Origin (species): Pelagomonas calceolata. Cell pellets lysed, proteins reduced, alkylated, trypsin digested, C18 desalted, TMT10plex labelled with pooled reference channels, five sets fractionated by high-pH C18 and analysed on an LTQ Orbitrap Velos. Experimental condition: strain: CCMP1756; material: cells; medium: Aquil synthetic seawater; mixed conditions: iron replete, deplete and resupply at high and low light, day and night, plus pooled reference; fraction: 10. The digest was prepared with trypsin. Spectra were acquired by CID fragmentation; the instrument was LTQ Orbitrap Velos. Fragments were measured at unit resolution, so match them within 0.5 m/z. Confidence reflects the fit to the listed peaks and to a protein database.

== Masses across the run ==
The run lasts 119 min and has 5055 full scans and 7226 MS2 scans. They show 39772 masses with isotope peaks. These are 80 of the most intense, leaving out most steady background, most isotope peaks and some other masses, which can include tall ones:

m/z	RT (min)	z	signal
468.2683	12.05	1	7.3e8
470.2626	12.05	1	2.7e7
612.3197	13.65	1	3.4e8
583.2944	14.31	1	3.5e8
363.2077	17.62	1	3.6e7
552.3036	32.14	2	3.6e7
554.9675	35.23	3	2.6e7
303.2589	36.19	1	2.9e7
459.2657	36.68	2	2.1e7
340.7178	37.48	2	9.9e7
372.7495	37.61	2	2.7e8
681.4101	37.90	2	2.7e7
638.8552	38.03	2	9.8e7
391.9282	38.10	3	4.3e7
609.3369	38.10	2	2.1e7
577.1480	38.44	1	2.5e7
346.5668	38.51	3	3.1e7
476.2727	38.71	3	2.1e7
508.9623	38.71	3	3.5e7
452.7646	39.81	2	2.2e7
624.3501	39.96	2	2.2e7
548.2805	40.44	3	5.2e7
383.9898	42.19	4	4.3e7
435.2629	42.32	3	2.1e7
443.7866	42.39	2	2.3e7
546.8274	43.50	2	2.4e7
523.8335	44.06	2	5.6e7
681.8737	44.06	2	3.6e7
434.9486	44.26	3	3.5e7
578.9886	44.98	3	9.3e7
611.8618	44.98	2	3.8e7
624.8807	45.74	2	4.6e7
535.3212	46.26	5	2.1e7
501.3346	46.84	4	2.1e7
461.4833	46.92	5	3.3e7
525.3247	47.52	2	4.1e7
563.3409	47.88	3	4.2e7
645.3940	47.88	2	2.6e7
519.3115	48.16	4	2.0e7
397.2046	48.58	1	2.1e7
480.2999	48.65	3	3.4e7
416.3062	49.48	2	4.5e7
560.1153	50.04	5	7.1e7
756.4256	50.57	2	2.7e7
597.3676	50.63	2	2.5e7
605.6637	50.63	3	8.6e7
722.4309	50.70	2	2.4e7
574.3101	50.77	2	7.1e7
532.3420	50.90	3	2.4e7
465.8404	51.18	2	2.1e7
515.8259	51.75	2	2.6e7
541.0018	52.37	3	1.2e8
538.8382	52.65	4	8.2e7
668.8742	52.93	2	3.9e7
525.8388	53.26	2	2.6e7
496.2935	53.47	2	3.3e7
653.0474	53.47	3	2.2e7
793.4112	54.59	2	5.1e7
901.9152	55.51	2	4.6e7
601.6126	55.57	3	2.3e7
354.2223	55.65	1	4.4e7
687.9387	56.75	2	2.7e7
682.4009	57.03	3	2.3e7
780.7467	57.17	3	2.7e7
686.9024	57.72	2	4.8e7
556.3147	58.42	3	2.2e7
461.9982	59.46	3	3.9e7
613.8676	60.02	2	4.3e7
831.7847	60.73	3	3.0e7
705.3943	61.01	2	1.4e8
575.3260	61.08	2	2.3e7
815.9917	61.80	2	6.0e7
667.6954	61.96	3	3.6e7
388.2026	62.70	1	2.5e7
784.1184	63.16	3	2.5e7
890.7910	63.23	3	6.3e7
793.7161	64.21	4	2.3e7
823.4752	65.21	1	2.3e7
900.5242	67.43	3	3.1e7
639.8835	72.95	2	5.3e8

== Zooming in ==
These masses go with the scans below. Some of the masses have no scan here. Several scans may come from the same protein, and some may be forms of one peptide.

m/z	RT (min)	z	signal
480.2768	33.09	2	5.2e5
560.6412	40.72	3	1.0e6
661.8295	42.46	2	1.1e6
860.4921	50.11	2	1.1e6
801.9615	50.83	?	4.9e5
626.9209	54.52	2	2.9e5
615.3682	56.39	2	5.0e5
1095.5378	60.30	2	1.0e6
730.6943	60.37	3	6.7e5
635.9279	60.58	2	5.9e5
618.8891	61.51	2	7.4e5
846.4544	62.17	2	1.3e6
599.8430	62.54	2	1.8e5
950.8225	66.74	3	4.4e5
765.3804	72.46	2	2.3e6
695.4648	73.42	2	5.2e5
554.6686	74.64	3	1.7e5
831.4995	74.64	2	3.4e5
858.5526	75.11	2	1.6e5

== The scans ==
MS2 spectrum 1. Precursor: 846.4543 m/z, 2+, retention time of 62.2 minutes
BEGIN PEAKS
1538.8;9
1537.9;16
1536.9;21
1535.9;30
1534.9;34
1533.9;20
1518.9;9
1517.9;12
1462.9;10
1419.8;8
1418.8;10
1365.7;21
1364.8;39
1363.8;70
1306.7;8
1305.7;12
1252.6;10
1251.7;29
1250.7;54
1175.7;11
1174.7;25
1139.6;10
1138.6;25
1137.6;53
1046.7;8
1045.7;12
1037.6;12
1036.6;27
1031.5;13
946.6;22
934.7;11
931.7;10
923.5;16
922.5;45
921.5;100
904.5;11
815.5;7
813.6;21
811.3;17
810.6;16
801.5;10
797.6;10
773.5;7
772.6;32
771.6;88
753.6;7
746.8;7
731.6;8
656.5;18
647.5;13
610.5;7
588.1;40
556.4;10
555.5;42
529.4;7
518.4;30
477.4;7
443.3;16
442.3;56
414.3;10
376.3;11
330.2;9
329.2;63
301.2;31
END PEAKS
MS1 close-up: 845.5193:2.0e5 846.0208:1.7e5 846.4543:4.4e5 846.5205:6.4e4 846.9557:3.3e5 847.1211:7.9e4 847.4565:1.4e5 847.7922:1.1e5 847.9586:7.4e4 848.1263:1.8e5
Proposed peptide: [TMT6plex]-VILTDC[Carbamidomethyl]NEMLVR [almost certain, 99%]
Source protein: glutamate synthase (ferredoxin) (PECAL_5P22300, A0A8J2SWB0)
Ions assigned:
m/z 301.2: a1+
m/z 329.2: b1+
m/z 414.3: a2+
m/z 442.3: b2+
m/z 443.3: b2+ M+1
m/z 518.4: y4+
m/z 555.5: b3+
m/z 556.4: b3+ M+1
m/z 647.5: y5+
m/z 656.5: b4+
m/z 753.6: b5-H2O+
m/z 771.6: b5+
m/z 772.6: b5+ M+1
m/z 904.5: y7-NH3+
m/z 921.5: y7+
m/z 922.5: y7+ M+1
m/z 931.7: b6+
m/z 1036.6: y8+
m/z 1037.6: y8+ M+1
m/z 1045.7: b7+
m/z 1046.7: b7+ M+1
m/z 1137.6: y9+
m/z 1138.6: y9+ M+1
m/z 1174.7: b8+
m/z 1175.7: b8+ M+1
m/z 1250.7: y10+
m/z 1251.7: y10+ M+1
m/z 1305.7: b9+
m/z 1306.7: b9+ M+1
m/z 1363.8: y11+
m/z 1364.8: y11+ M+1
m/z 1418.8: b10+
m/z 1419.8: b10+ M+1
m/z 1517.9: b11+
m/z 1518.9: b11+ M+1

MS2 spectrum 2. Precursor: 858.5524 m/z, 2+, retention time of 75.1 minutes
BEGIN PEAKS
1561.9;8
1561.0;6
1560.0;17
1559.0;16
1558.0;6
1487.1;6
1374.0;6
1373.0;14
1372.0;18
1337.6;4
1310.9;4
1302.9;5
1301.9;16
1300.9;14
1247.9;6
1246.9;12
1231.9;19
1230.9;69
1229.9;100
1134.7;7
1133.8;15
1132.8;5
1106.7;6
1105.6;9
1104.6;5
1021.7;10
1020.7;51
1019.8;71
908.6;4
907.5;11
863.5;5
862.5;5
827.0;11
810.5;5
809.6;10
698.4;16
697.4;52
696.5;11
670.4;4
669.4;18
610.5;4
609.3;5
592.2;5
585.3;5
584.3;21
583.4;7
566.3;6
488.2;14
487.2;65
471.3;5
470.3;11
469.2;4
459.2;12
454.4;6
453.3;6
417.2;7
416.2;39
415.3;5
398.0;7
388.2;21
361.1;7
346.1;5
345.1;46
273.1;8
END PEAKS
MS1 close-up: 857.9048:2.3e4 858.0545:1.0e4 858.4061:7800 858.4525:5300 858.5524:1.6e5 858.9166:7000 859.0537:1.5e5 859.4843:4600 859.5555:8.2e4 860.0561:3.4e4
Proposed peptide: [TMT6plex]-DAAPIPLLLLPVVR [almost certain, 99%]
Source protein: Uncharacterized protein (PECAL_2P20830, A0A8J2X086)
Ions assigned:
m/z 345.1: b1+
m/z 388.2: a2+
m/z 416.2: b2+
m/z 417.2: b2+ M+1
m/z 453.3: y4-NH3+
m/z 459.2: a3+
m/z 469.2: b3-H2O+
m/z 470.3: y4+
m/z 471.3: y4+ M+1
m/z 487.2: b3+
m/z 488.2: b3+ M+1
m/z 583.4: y5+
m/z 584.3: b4+
m/z 585.3: b4+ M+1
m/z 669.4: a5+
m/z 696.5: y6+
m/z 697.4: b5+
m/z 698.4: b5+ M+1
m/z 809.6: y7+
m/z 810.5: y7+ M+1
m/z 907.5: b7+
m/z 908.6: b7+ M+1
m/z 1019.8: y9+
m/z 1132.8: y10+
m/z 1133.8: b9+
m/z 1134.7: b9+ M+1
m/z 1229.9: y11+
m/z 1230.9: y11+ M+1
m/z 1246.9: b10+
m/z 1247.9: b10+ M+1
m/z 1300.9: y12+
m/z 1372.0: y13+
m/z 1373.0: y13+ M+1

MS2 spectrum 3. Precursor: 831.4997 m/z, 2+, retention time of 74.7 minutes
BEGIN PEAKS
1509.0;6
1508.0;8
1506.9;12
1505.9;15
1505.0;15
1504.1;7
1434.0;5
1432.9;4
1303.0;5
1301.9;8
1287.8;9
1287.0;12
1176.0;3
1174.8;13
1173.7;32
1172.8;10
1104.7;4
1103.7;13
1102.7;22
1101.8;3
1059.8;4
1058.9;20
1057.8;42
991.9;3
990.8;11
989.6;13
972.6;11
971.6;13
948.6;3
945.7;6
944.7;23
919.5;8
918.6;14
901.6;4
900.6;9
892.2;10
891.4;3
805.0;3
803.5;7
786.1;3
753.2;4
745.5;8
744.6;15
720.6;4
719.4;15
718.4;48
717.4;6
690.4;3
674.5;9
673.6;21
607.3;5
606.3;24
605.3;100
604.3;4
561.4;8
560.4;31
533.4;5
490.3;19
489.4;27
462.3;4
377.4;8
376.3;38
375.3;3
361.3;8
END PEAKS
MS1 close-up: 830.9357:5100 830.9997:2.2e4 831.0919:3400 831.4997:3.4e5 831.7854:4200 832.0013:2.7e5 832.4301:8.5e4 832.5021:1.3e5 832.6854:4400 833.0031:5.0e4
Proposed peptide: [TMT6plex]-MEDLLSALAIK[TMT6plex] [almost certain, 99%]
Source protein: Uncharacterized protein (PECAL_3P24740, A0A8J2WZL2)
Ions assigned:
m/z 361.3: b1+
m/z 376.3: y1+
m/z 377.4: y1+ M+1
m/z 462.3: a2+
m/z 489.4: y2+
m/z 490.3: b2+
m/z 560.4: y3+
m/z 561.4: y3+ M+1
m/z 605.3: b3+
m/z 606.3: b3+ M+1
m/z 673.6: y4+
m/z 674.5: y4+ M+1
m/z 690.4: a4+
m/z 718.4: b4+
m/z 719.4: b4+ M+1
m/z 744.6: y5+
m/z 745.5: y5+ M+1
m/z 803.5: a5+
m/z 900.6: b6-H2O+
m/z 901.6: b6-H2O+ M+1
m/z 918.6: b6+
m/z 919.5: b6+ M+1
m/z 944.7: y7+
m/z 945.7: y7+ M+1
m/z 971.6: b7-H2O+
m/z 989.6: b7+
m/z 990.8: b7+ M+1
m/z 1057.8: y8+
m/z 1058.9: y8+ M+1
m/z 1102.7: b8+
m/z 1103.7: b8+ M+1
m/z 1172.8: y9+
m/z 1173.7: b9+
m/z 1174.8: b9+ M+1
m/z 1301.9: y10+
m/z 1303.0: y10+ M+1

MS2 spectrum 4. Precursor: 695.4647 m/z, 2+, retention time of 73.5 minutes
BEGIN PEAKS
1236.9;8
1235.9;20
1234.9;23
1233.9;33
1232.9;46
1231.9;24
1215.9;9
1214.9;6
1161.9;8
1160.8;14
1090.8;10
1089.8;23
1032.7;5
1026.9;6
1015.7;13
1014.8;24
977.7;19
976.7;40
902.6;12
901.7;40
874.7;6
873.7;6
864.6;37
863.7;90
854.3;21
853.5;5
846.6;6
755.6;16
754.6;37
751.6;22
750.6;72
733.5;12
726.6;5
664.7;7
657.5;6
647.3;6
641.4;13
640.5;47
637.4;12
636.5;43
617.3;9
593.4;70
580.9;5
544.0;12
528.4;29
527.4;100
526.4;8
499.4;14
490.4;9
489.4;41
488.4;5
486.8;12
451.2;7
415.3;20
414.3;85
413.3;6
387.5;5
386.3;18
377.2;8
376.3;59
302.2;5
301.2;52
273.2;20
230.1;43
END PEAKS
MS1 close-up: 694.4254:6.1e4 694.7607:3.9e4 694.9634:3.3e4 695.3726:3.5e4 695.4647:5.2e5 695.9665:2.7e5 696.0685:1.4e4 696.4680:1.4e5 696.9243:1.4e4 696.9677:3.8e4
Proposed peptide: [TMT6plex]-ALILNFLK[TMT6plex] [almost certain, 99%]
Source protein: Uncharacterized protein (PECAL_6P00670, A0A8J2SXK3)
Ions assigned:
m/z 273.2: a1+
m/z 301.2: b1+
m/z 376.3: y1+
m/z 377.2: y1+ M+1
m/z 386.3: a2+
m/z 414.3: b2+
m/z 415.3: b2+ M+1
m/z 489.4: y2+
m/z 490.4: y2+ M+1
m/z 499.4: a3+
m/z 527.4: b3+
m/z 528.4: b3+ M+1
m/z 636.5: y3+
m/z 637.4: y3+ M+1
m/z 640.5: b4+
m/z 641.4: b4+ M+1
m/z 726.6: a5+
m/z 733.5: y4-NH3+
m/z 750.6: y4+
m/z 751.6: y4+ M+1
m/z 754.6: b5+
m/z 755.6: b5+ M+1
m/z 846.6: y5-NH3+
m/z 863.7: y5+
m/z 864.6: y5+ M+1
m/z 873.7: a6+
m/z 901.7: b6+
m/z 902.6: b6+ M+1
m/z 976.7: y6+
m/z 977.7: y6+ M+1
m/z 1014.8: b7+
m/z 1015.7: b7+ M+1
m/z 1089.8: y7+
m/z 1090.8: y7+ M+1

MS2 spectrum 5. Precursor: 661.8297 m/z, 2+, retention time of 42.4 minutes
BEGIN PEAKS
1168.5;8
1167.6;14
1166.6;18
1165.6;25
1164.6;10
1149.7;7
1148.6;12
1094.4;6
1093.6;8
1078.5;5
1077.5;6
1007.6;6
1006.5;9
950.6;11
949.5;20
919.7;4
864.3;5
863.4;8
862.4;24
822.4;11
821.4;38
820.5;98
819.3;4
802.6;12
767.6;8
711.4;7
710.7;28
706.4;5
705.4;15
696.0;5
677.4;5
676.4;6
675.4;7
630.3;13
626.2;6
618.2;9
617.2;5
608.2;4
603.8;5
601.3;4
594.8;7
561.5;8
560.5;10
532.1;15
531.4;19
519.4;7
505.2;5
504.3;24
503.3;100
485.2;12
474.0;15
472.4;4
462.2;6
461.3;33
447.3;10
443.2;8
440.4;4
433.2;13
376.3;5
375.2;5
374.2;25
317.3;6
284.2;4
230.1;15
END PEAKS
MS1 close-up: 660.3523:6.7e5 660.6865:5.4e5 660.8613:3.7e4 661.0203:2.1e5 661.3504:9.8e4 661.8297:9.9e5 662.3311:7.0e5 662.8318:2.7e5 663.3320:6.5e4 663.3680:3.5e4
Proposed peptide: [TMT6plex]-SGSPFDEQAR [almost certain, 99%]
Source protein: Uncharacterized protein (PECAL_3P24740, A0A8J2WZL2)
Ions assigned:
m/z 317.3: b1+
m/z 374.2: y3+ or b2+
m/z 433.2: a3+
m/z 443.2: b3-H2O+
m/z 461.3: b3+
m/z 462.2: b3+ M+1
m/z 485.2: y4-H2O+
m/z 503.3: y4+
m/z 504.3: y4+ M+1
m/z 601.3: y5-NH3+
m/z 618.2: y5+
m/z 705.4: b5+
m/z 706.4: b5+ M+1
m/z 820.5: b6+
m/z 821.4: b6+ M+1
m/z 862.4: y7+
m/z 863.4: y7+ M+1
m/z 949.5: y8+ or b7+
m/z 1006.5: y9+
m/z 1007.6: y9+ M+1
m/z 1077.5: b8+
m/z 1078.5: b8+ M+1
m/z 1148.6: b9+
m/z 1149.7: b9+ M+1

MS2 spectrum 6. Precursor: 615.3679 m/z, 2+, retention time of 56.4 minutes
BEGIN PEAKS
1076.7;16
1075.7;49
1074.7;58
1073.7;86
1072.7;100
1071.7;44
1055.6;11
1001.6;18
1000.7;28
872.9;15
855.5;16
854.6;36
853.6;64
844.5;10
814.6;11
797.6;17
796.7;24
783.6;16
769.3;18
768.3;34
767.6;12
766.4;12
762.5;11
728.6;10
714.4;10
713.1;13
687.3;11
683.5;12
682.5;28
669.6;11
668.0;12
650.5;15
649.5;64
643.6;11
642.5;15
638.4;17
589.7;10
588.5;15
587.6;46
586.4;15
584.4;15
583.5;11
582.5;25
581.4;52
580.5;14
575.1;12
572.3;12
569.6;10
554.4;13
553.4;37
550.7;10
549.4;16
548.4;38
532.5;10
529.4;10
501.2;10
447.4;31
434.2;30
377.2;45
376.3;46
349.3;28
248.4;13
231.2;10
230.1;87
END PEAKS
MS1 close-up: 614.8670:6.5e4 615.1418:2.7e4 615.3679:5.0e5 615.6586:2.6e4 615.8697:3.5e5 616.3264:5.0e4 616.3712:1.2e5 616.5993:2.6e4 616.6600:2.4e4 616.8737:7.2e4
Proposed peptide: [TMT6plex]-FGFTTAK[TMT6plex] [almost certain, 99%]
Source protein: Uncharacterized protein (PECAL_3P24740, A0A8J2WZL2)
Ions assigned:
m/z 349.3: a1+
m/z 376.3: y1+
m/z 434.2: b2+
m/z 447.4: y2+
m/z 548.4: y3+
m/z 549.4: y3+ M+1
m/z 553.4: a3+
m/z 581.4: b3+
m/z 582.5: b3+ M+1
m/z 649.5: y4+
m/z 650.5: y4+ M+1
m/z 682.5: b4+
m/z 683.5: b4+ M+1
m/z 783.6: b5+
m/z 796.7: y5+
m/z 853.6: y6+

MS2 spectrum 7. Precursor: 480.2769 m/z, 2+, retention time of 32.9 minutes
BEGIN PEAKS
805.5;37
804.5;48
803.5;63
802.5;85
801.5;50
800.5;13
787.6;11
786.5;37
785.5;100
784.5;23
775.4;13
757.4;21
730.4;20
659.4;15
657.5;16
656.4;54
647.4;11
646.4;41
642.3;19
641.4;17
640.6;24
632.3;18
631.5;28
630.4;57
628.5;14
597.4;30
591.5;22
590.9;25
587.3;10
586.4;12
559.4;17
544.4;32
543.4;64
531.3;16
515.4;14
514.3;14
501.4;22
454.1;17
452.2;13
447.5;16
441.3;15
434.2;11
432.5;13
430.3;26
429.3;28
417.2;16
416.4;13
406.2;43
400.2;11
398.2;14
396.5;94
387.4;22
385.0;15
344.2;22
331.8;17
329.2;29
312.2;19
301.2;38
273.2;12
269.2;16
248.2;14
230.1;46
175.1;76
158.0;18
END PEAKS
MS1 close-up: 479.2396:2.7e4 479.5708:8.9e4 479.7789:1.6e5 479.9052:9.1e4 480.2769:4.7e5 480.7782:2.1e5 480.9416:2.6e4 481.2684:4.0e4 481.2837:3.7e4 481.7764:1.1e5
Proposed peptide: [TMT6plex]-AAGDIQR [highly likely, 90%]
Source protein: GAF domain-containing protein (PCAL00307_LOCUS21952, A0A7S4EE48)
Ions assigned:
m/z 175.1: y1+
m/z 273.2: a1+
m/z 301.2: b1+
m/z 344.2: a2+
m/z 416.4: y3+
m/z 429.3: b3+
m/z 514.3: y4-NH3+
m/z 531.3: y4+
m/z 642.3: y6-NH3+
m/z 659.4: y6+
m/z 785.5: b6+
m/z 786.5: b6+ M+1

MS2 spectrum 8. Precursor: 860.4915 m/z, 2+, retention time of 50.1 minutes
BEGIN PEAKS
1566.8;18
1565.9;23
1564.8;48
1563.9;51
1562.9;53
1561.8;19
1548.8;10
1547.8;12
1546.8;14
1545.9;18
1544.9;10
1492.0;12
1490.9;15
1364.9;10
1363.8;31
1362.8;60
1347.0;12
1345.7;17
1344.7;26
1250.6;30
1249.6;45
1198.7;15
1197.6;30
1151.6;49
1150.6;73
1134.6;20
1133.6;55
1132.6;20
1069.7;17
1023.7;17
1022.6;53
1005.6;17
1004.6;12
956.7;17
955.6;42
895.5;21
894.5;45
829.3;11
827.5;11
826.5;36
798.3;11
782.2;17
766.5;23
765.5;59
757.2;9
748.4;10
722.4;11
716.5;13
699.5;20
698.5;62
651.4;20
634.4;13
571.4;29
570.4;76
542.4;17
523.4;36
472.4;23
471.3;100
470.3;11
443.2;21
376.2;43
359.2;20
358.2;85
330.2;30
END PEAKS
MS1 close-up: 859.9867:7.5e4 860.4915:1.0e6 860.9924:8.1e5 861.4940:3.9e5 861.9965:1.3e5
Proposed peptide: [TMT6plex]-QLVQQENQFK[TMT6plex] [almost certain, 99%]
Source protein: Uncharacterized protein (PECAL_3P24740, A0A8J2WZL2)
Ions assigned:
m/z 330.2: a1+
m/z 358.2: b1+
m/z 359.2: b1+ M+1
m/z 376.2: y1+
m/z 443.2: a2+
m/z 471.3: b2+
m/z 472.4: b2+ M+1
m/z 523.4: y2+
m/z 542.4: a3+
m/z 570.4: b3+
m/z 571.4: b3+ M+1
m/z 634.4: y3-NH3+
m/z 651.4: y3+
m/z 698.5: b4+
m/z 699.5: b4+ M+1
m/z 748.4: y4-NH3+
m/z 765.5: y4+
m/z 766.5: y4+ M+1
m/z 826.5: b5+
m/z 827.5: b5+ M+1
m/z 894.5: y5+
m/z 895.5: y5+ M+1
m/z 955.6: b6+
m/z 956.7: b6+ M+1
m/z 1004.6: y6-H2O+
m/z 1022.6: y6+
m/z 1023.7: y6+ M+1
m/z 1069.7: b7+
m/z 1132.6: y7-H2O+
m/z 1133.6: y7-NH3+
m/z 1134.6: y7-NH3+ M+1
m/z 1150.6: y7+
m/z 1151.6: y7+ M+1
m/z 1197.6: b8+
m/z 1198.7: b8+ M+1
m/z 1249.6: y8+
m/z 1250.6: y8+ M+1
m/z 1344.7: b9+
m/z 1362.8: y9+
m/z 1363.8: y9+ M+1

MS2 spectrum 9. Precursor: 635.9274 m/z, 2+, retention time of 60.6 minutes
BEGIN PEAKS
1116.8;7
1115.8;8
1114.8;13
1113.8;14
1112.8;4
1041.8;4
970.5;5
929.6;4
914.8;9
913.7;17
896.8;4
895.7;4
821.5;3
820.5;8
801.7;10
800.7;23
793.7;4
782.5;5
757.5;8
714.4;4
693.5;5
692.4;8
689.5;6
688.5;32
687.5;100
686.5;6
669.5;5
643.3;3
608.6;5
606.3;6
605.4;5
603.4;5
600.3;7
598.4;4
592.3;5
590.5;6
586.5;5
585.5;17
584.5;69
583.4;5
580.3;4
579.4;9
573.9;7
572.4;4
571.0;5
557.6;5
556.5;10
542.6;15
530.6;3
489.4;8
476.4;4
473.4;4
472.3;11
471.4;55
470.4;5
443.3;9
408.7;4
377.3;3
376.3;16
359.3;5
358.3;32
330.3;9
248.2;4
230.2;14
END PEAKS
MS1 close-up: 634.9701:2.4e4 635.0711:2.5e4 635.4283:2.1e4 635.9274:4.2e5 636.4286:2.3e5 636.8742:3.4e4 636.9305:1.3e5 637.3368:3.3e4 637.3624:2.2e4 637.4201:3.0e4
Proposed peptide: [TMT6plex]-QLLPTLK[TMT6plex] [almost certain, 99%]
Source protein: Uncharacterized protein (PECAL_3P24740, A0A8J2WZL2)
Ions assigned:
m/z 330.3: a1+
m/z 358.3: b1+
m/z 376.3: y1+
m/z 377.3: y1+ M+1
m/z 443.3: a2+
m/z 471.4: b2+
m/z 489.4: y2+
m/z 556.5: a3+
m/z 572.4: y3-H2O+
m/z 584.5: b3+
m/z 585.5: b3+ M+1
m/z 590.5: y3+
m/z 669.5: y4-H2O+
m/z 687.5: y4+
m/z 688.5: y4+ M+1
m/z 800.7: y5+
m/z 801.7: y5+ M+1
m/z 913.7: y6+
m/z 914.8: y6+ M+1

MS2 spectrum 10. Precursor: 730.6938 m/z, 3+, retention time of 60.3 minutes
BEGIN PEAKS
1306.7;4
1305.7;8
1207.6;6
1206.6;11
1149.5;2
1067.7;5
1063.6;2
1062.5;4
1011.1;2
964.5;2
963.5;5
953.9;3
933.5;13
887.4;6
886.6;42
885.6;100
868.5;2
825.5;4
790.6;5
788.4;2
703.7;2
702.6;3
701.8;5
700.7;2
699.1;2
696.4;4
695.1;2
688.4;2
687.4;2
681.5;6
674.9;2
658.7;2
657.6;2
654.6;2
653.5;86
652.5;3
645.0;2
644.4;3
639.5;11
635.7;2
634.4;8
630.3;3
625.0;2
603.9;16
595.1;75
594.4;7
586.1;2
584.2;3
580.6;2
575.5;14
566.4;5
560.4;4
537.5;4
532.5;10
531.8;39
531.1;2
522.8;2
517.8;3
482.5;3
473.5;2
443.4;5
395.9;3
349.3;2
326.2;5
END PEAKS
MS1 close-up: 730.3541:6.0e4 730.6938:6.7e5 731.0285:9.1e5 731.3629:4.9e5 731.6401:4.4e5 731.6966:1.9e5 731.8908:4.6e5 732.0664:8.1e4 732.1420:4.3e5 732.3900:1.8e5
Proposed peptide: [TMT6plex]-NADGTC[Carbamidomethyl]DVSGVPGPPPGGPPL [almost certain, 99%]
Source protein: AP2/ERF domain-containing protein (PECAL_5P22760, A0A8J2SY78)
Ions assigned:
m/z 326.2: y3+
m/z 531.8: b8++
m/z 537.5: y6+
m/z 575.5: b9++
m/z 595.1: b10-H2O++
m/z 603.9: b10++
m/z 634.4: y7+
m/z 644.4: b11-H2O++
m/z 653.5: b11++
m/z 788.4: y9+
m/z 885.6: y10+
m/z 886.6: y10+ M+1
m/z 963.5: b7+
m/z 964.5: b7+ M+1
m/z 1062.5: b8+
m/z 1063.6: b8+ M+1
m/z 1149.5: b9+
m/z 1206.6: b10+
m/z 1207.6: b10+ M+1
m/z 1305.7: b11+
m/z 1306.7: b11+ M+1

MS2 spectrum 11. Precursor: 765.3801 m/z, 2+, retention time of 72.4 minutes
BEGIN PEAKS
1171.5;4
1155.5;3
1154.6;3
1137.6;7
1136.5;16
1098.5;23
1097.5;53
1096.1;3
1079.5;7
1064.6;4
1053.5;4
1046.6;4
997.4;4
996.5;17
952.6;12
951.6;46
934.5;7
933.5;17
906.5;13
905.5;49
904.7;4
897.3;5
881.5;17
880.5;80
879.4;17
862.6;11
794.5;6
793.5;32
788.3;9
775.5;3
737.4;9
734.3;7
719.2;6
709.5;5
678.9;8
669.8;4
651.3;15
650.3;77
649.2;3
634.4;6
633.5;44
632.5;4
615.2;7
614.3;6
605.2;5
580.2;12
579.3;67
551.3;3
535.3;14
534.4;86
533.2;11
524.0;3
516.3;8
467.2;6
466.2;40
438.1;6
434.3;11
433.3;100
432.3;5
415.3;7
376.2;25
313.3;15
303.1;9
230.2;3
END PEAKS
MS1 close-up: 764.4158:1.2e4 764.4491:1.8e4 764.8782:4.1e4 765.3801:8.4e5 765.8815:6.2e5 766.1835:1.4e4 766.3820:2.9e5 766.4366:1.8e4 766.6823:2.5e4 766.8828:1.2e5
Proposed peptide: [Acetyl]-MEYIASC[Carbamidomethyl]VTGK[TMT6plex] [almost certain, 99%]
Source protein: Adenosine kinase (PECAL_4P09690, A0A8J2X447)
Ions assigned:
m/z 303.1: b2+
m/z 376.2: y1+
m/z 415.3: y2-H2O+
m/z 433.3: y2+
m/z 434.3: y2+ M+1
m/z 438.1: a3+
m/z 466.2: b3+
m/z 467.2: b3+ M+1
m/z 516.3: y3-H2O+
m/z 533.2: y8++
m/z 534.4: y3+
m/z 535.3: y3+ M+1
m/z 551.3: a4+
m/z 579.3: b4+
m/z 580.2: b4+ M+1
m/z 614.3: y9++
m/z 633.5: y4+
m/z 634.4: y4+ M+1
m/z 650.3: b5+
m/z 651.3: b5+ M+1
m/z 678.9: y10++
m/z 719.2: b6-H2O+
m/z 737.4: b6+
m/z 775.5: y5-H2O+
m/z 793.5: y5+
m/z 794.5: y5+ M+1
m/z 862.6: y6-H2O+
m/z 879.4: b7-H2O+
m/z 880.5: y6+
m/z 881.5: y6+ M+1
m/z 897.3: b7+
m/z 933.5: y7-H2O+
m/z 951.6: y7+
m/z 952.6: y7+ M+1
m/z 996.5: b8+
m/z 997.4: b8+ M+1
m/z 1046.6: y8-H2O+
m/z 1064.6: y8+
m/z 1079.5: b9-H2O+
m/z 1097.5: b9+
m/z 1098.5: b9+ M+1
m/z 1136.5: b10-H2O+
m/z 1137.6: b10-H2O+ M+1
m/z 1154.6: b10+
m/z 1155.5: b10+ M+1

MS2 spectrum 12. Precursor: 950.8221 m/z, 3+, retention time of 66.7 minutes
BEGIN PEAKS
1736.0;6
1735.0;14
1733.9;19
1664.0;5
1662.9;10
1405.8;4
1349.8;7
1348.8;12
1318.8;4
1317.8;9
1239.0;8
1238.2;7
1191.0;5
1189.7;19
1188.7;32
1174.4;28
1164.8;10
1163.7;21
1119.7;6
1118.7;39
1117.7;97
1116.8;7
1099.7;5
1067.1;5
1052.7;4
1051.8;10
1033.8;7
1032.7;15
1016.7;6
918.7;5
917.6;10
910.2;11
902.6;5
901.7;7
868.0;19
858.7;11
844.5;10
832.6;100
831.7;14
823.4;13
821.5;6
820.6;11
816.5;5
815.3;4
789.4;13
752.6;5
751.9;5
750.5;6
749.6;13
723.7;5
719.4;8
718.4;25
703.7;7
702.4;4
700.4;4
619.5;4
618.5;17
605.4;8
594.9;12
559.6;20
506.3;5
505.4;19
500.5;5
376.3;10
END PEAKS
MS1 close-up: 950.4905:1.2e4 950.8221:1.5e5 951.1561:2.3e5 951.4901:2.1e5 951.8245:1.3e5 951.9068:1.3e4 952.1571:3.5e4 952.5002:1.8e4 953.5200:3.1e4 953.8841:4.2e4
Proposed peptide: [TMT6plex]-NNFINISMGQGQEAPAEAMIEK[TMT6plex] [almost certain, 99%]
Source protein: Uncharacterized protein (PECAL_3P24740, A0A8J2WZL2)
Ions assigned:
m/z 376.3: y1+
m/z 505.4: y2+
m/z 506.3: y2+ M+1
m/z 559.6: y8++
m/z 594.9: y9++
m/z 605.4: b3+
m/z 618.5: y3+
m/z 619.5: y3+ M+1
m/z 700.4: b4-H2O+
m/z 703.7: b11++
m/z 718.4: b4+
m/z 719.4: b4+ M+1
m/z 723.7: y11++
m/z 749.6: y4+
m/z 750.5: y4+ M+1
m/z 751.9: y12++
m/z 820.6: y5+
m/z 821.5: y5+ M+1
m/z 832.6: b5+
m/z 844.5: y14++
m/z 858.7: b14-H2O++
m/z 910.2: y15++
m/z 917.6: a6+
m/z 1032.7: b7+
m/z 1033.8: b7+ M+1
m/z 1051.8: b18++
m/z 1067.1: y18++
m/z 1099.7: y8-H2O+
m/z 1117.7: y8+
m/z 1118.7: y8+ M+1
m/z 1163.7: b8+
m/z 1164.8: b8+ M+1
m/z 1188.7: y9+
m/z 1189.7: y9+ M+1
m/z 1238.2: b21++
m/z 1317.8: y10+
m/z 1318.8: y10+ M+1
m/z 1348.8: b10+
m/z 1349.8: b10+ M+1
m/z 1405.8: b11+
m/z 1662.9: b13+
m/z 1664.0: b13+ M+1
m/z 1733.9: b14+
m/z 1735.0: b14+ M+1

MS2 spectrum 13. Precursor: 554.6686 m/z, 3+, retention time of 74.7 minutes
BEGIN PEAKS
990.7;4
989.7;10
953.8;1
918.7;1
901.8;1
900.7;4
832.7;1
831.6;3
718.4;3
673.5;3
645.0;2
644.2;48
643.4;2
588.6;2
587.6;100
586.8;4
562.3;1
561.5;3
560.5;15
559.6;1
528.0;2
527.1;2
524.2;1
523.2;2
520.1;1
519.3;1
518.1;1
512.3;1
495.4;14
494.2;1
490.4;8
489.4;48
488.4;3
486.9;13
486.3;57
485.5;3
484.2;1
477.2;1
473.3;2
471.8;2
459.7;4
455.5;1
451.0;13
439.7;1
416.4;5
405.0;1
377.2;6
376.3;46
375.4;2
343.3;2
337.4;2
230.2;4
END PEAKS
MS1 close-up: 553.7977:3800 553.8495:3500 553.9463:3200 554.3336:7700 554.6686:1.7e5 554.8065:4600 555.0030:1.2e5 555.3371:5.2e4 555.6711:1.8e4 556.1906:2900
The same neutral mass as scan 3, at another charge and at about the same time. Shared peaks include that scan's b4+, b7+, y1+, y2+, y3+ and y4+.
Proposed peptide: [TMT6plex]-MEDLLSALAIK[TMT6plex] [almost certain, 99%]
Source protein: Uncharacterized protein (PECAL_3P24740, A0A8J2WZL2)
Ions assigned:
m/z 376.3: y1+
m/z 377.2: y1+ M+1
m/z 451.0: b6-H2O++
m/z 459.7: b6++
m/z 486.3: b7-H2O++
m/z 489.4: y2+
m/z 495.4: b7++
m/z 560.5: y3+
m/z 561.5: y3+ M+1
m/z 587.6: b9++
m/z 644.2: b10++
m/z 673.5: y4+
m/z 718.4: b4+
m/z 989.7: b7+
m/z 990.7: b7+ M+1

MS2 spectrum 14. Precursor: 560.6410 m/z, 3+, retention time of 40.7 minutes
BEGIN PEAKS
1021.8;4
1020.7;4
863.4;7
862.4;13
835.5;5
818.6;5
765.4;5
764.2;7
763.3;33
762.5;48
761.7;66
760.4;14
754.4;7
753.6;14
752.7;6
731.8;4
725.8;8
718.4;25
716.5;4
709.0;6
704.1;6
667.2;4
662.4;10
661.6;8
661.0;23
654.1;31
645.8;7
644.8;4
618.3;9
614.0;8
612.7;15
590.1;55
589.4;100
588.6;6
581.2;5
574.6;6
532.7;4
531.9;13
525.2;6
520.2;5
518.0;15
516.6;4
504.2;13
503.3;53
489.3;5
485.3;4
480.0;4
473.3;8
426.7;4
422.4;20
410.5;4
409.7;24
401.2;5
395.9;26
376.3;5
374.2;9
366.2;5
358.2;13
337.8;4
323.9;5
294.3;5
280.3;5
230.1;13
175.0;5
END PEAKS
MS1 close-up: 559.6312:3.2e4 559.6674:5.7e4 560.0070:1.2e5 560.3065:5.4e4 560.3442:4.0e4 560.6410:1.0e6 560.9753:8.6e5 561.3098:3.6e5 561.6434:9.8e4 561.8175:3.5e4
Against scan 5, this peptide measures about 357.26 Da heavier. The peaks in common include that scan's y4+, y5+ and y7+. Shifted by that mass: scan 5's b3+ to 818.6 (b4+ here).
Proposed peptide: [TMT6plex]-K[TMT6plex]SGSPFDEQAR [almost certain, 99%]
Source protein: Uncharacterized protein (PECAL_3P24740, A0A8J2WZL2)
Ions assigned:
m/z 294.3: b1++
m/z 337.8: b2++
m/z 374.2: y3+
m/z 409.7: b4++
m/z 485.3: y4-H2O+
m/z 503.3: y4+
m/z 504.2: y4+ M+1
m/z 531.9: b6++
m/z 589.4: b7++
m/z 618.3: y5+
m/z 654.1: b8++
m/z 718.4: b9++
m/z 753.6: b10++
m/z 818.6: b4+
m/z 862.4: y7+
m/z 863.4: y7+ M+1

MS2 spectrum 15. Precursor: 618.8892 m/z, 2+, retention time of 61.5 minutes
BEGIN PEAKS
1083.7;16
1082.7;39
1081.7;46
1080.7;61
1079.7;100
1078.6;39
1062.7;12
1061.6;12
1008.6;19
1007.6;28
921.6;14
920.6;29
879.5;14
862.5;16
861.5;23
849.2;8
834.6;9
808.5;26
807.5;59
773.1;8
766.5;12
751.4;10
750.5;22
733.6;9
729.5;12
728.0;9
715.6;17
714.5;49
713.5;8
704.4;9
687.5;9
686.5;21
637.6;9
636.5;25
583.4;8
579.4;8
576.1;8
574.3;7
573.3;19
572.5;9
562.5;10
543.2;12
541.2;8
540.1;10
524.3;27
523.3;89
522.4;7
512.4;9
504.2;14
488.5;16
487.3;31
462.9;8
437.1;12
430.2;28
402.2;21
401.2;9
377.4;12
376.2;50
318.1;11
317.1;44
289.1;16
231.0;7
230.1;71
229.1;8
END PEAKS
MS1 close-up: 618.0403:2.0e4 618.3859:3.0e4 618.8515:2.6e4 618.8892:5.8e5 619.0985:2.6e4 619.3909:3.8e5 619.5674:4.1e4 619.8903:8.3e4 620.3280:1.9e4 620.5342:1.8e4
Proposed peptide: [TMT6plex]-SLGNIFK[TMT6plex] [almost certain, 99%]
Source protein: Uncharacterized protein (PECAL_3P24740, A0A8J2WZL2)
Ions assigned:
m/z 289.1: a1+
m/z 317.1: b1+
m/z 376.2: y1+
m/z 377.4: y1+ M+1
m/z 402.2: a2+
m/z 430.2: b2+
m/z 487.3: b3+
m/z 523.3: y2+
m/z 524.3: y2+ M+1
m/z 583.4: b4-H2O+
m/z 636.5: y3+
m/z 637.6: y3+ M+1
m/z 686.5: a5+
m/z 714.5: b5+
m/z 715.6: b5+ M+1
m/z 750.5: y4+
m/z 751.4: y4+ M+1
m/z 807.5: y5+
m/z 808.5: y5+ M+1
m/z 861.5: b6+
m/z 862.5: b6+ M+1
m/z 920.6: y6+
m/z 921.6: y6+ M+1

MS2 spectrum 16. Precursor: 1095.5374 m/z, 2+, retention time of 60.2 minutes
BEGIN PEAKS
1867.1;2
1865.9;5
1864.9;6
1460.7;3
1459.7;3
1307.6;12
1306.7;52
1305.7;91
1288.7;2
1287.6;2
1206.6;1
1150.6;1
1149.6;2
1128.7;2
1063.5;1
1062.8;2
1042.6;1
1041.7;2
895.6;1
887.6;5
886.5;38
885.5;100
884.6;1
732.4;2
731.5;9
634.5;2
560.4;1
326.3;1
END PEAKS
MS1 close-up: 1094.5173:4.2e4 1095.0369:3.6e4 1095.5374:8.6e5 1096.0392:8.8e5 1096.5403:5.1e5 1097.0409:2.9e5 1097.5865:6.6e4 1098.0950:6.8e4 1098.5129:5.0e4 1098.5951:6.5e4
The same neutral mass as scan 10, in a different charge state and at about the same time. The peaks in common include that scan's b9+, b10+, b11+, y3+ and y10+.
Proposed peptide: [TMT6plex]-NADGTC[Carbamidomethyl]DVSGVPGPPPGGPPL [highly likely, 90%]
Source protein: AP2/ERF domain-containing protein (PECAL_5P22760, A0A8J2SY78)
Ions assigned:
m/z 326.3: y3+
m/z 731.5: y8+
m/z 732.4: y8+ M+1
m/z 885.5: y10+
m/z 886.5: y10+ M+1
m/z 1041.7: y12+
m/z 1042.6: y12+ M+1
m/z 1128.7: y13+
m/z 1149.6: b9+
m/z 1150.6: b9+ M+1
m/z 1206.6: b10+
m/z 1287.6: b11-H2O+
m/z 1305.7: b11+
m/z 1306.7: b11+ M+1
m/z 1459.7: b13+
m/z 1460.7: b13+ M+1
m/z 1864.9: b18+
m/z 1865.9: b18+ M+1

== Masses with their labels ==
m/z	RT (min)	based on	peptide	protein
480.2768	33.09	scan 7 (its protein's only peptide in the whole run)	[TMT6plex]-AAGDIQR	GAF domain-containing protein (A0A7S4EE48) (rests on one peptide)
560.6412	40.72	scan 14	[TMT6plex]-K[TMT6plex]SGSPFDEQAR	Uncharacterized protein (A0A8J2WZL2)
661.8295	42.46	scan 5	[TMT6plex]-SGSPFDEQAR	Uncharacterized protein (A0A8J2WZL2)
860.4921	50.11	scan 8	[TMT6plex]-QLVQQENQFK[TMT6plex]	Uncharacterized protein (A0A8J2WZL2)
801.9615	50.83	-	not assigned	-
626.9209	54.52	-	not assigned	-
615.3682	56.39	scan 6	[TMT6plex]-FGFTTAK[TMT6plex]	Uncharacterized protein (A0A8J2WZL2)
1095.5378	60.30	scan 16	[TMT6plex]-NADGTC[Carbamidomethyl]DVSGVPGPPPGGPPL	AP2/ERF domain-containing protein (A0A8J2SY78)
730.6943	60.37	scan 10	[TMT6plex]-NADGTC[Carbamidomethyl]DVSGVPGPPPGGPPL	AP2/ERF domain-containing protein (A0A8J2SY78)
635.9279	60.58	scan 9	[TMT6plex]-QLLPTLK[TMT6plex]	Uncharacterized protein (A0A8J2WZL2)
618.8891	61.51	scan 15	[TMT6plex]-SLGNIFK[TMT6plex]	Uncharacterized protein (A0A8J2WZL2)
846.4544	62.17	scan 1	[TMT6plex]-VILTDC[Carbamidomethyl]NEMLVR	glutamate synthase (ferredoxin) (A0A8J2SWB0)
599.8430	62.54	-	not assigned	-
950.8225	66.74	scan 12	[TMT6plex]-NNFINISMGQGQEAPAEAMIEK[TMT6plex]	Uncharacterized protein (A0A8J2WZL2)
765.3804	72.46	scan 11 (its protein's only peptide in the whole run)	[Acetyl]-MEYIASC[Carbamidomethyl]VTGK[TMT6plex]	Adenosine kinase (A0A8J2X447) (rests on one peptide)
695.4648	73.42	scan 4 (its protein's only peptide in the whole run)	[TMT6plex]-ALILNFLK[TMT6plex]	Uncharacterized protein (A0A8J2SXK3) (rests on one peptide)
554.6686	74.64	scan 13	[TMT6plex]-MEDLLSALAIK[TMT6plex]	Uncharacterized protein (A0A8J2WZL2)
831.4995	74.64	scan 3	[TMT6plex]-MEDLLSALAIK[TMT6plex]	Uncharacterized protein (A0A8J2WZL2)
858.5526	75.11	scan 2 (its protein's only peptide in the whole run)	[TMT6plex]-DAAPIPLLLLPVVR	Uncharacterized protein (A0A8J2X086) (rests on one peptide)

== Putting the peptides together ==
- Scans 3, 5, 6, 8, 9, 12, 13, 14 and 15: 8 peptides of Uncharacterized protein (PECAL_3P24740, A0A8J2WZL2). These scans cover residues 943-949, 997-1007, 2585-2591, 2698-2707, 3132-3160 and 3505-3515 of its 3737 residues.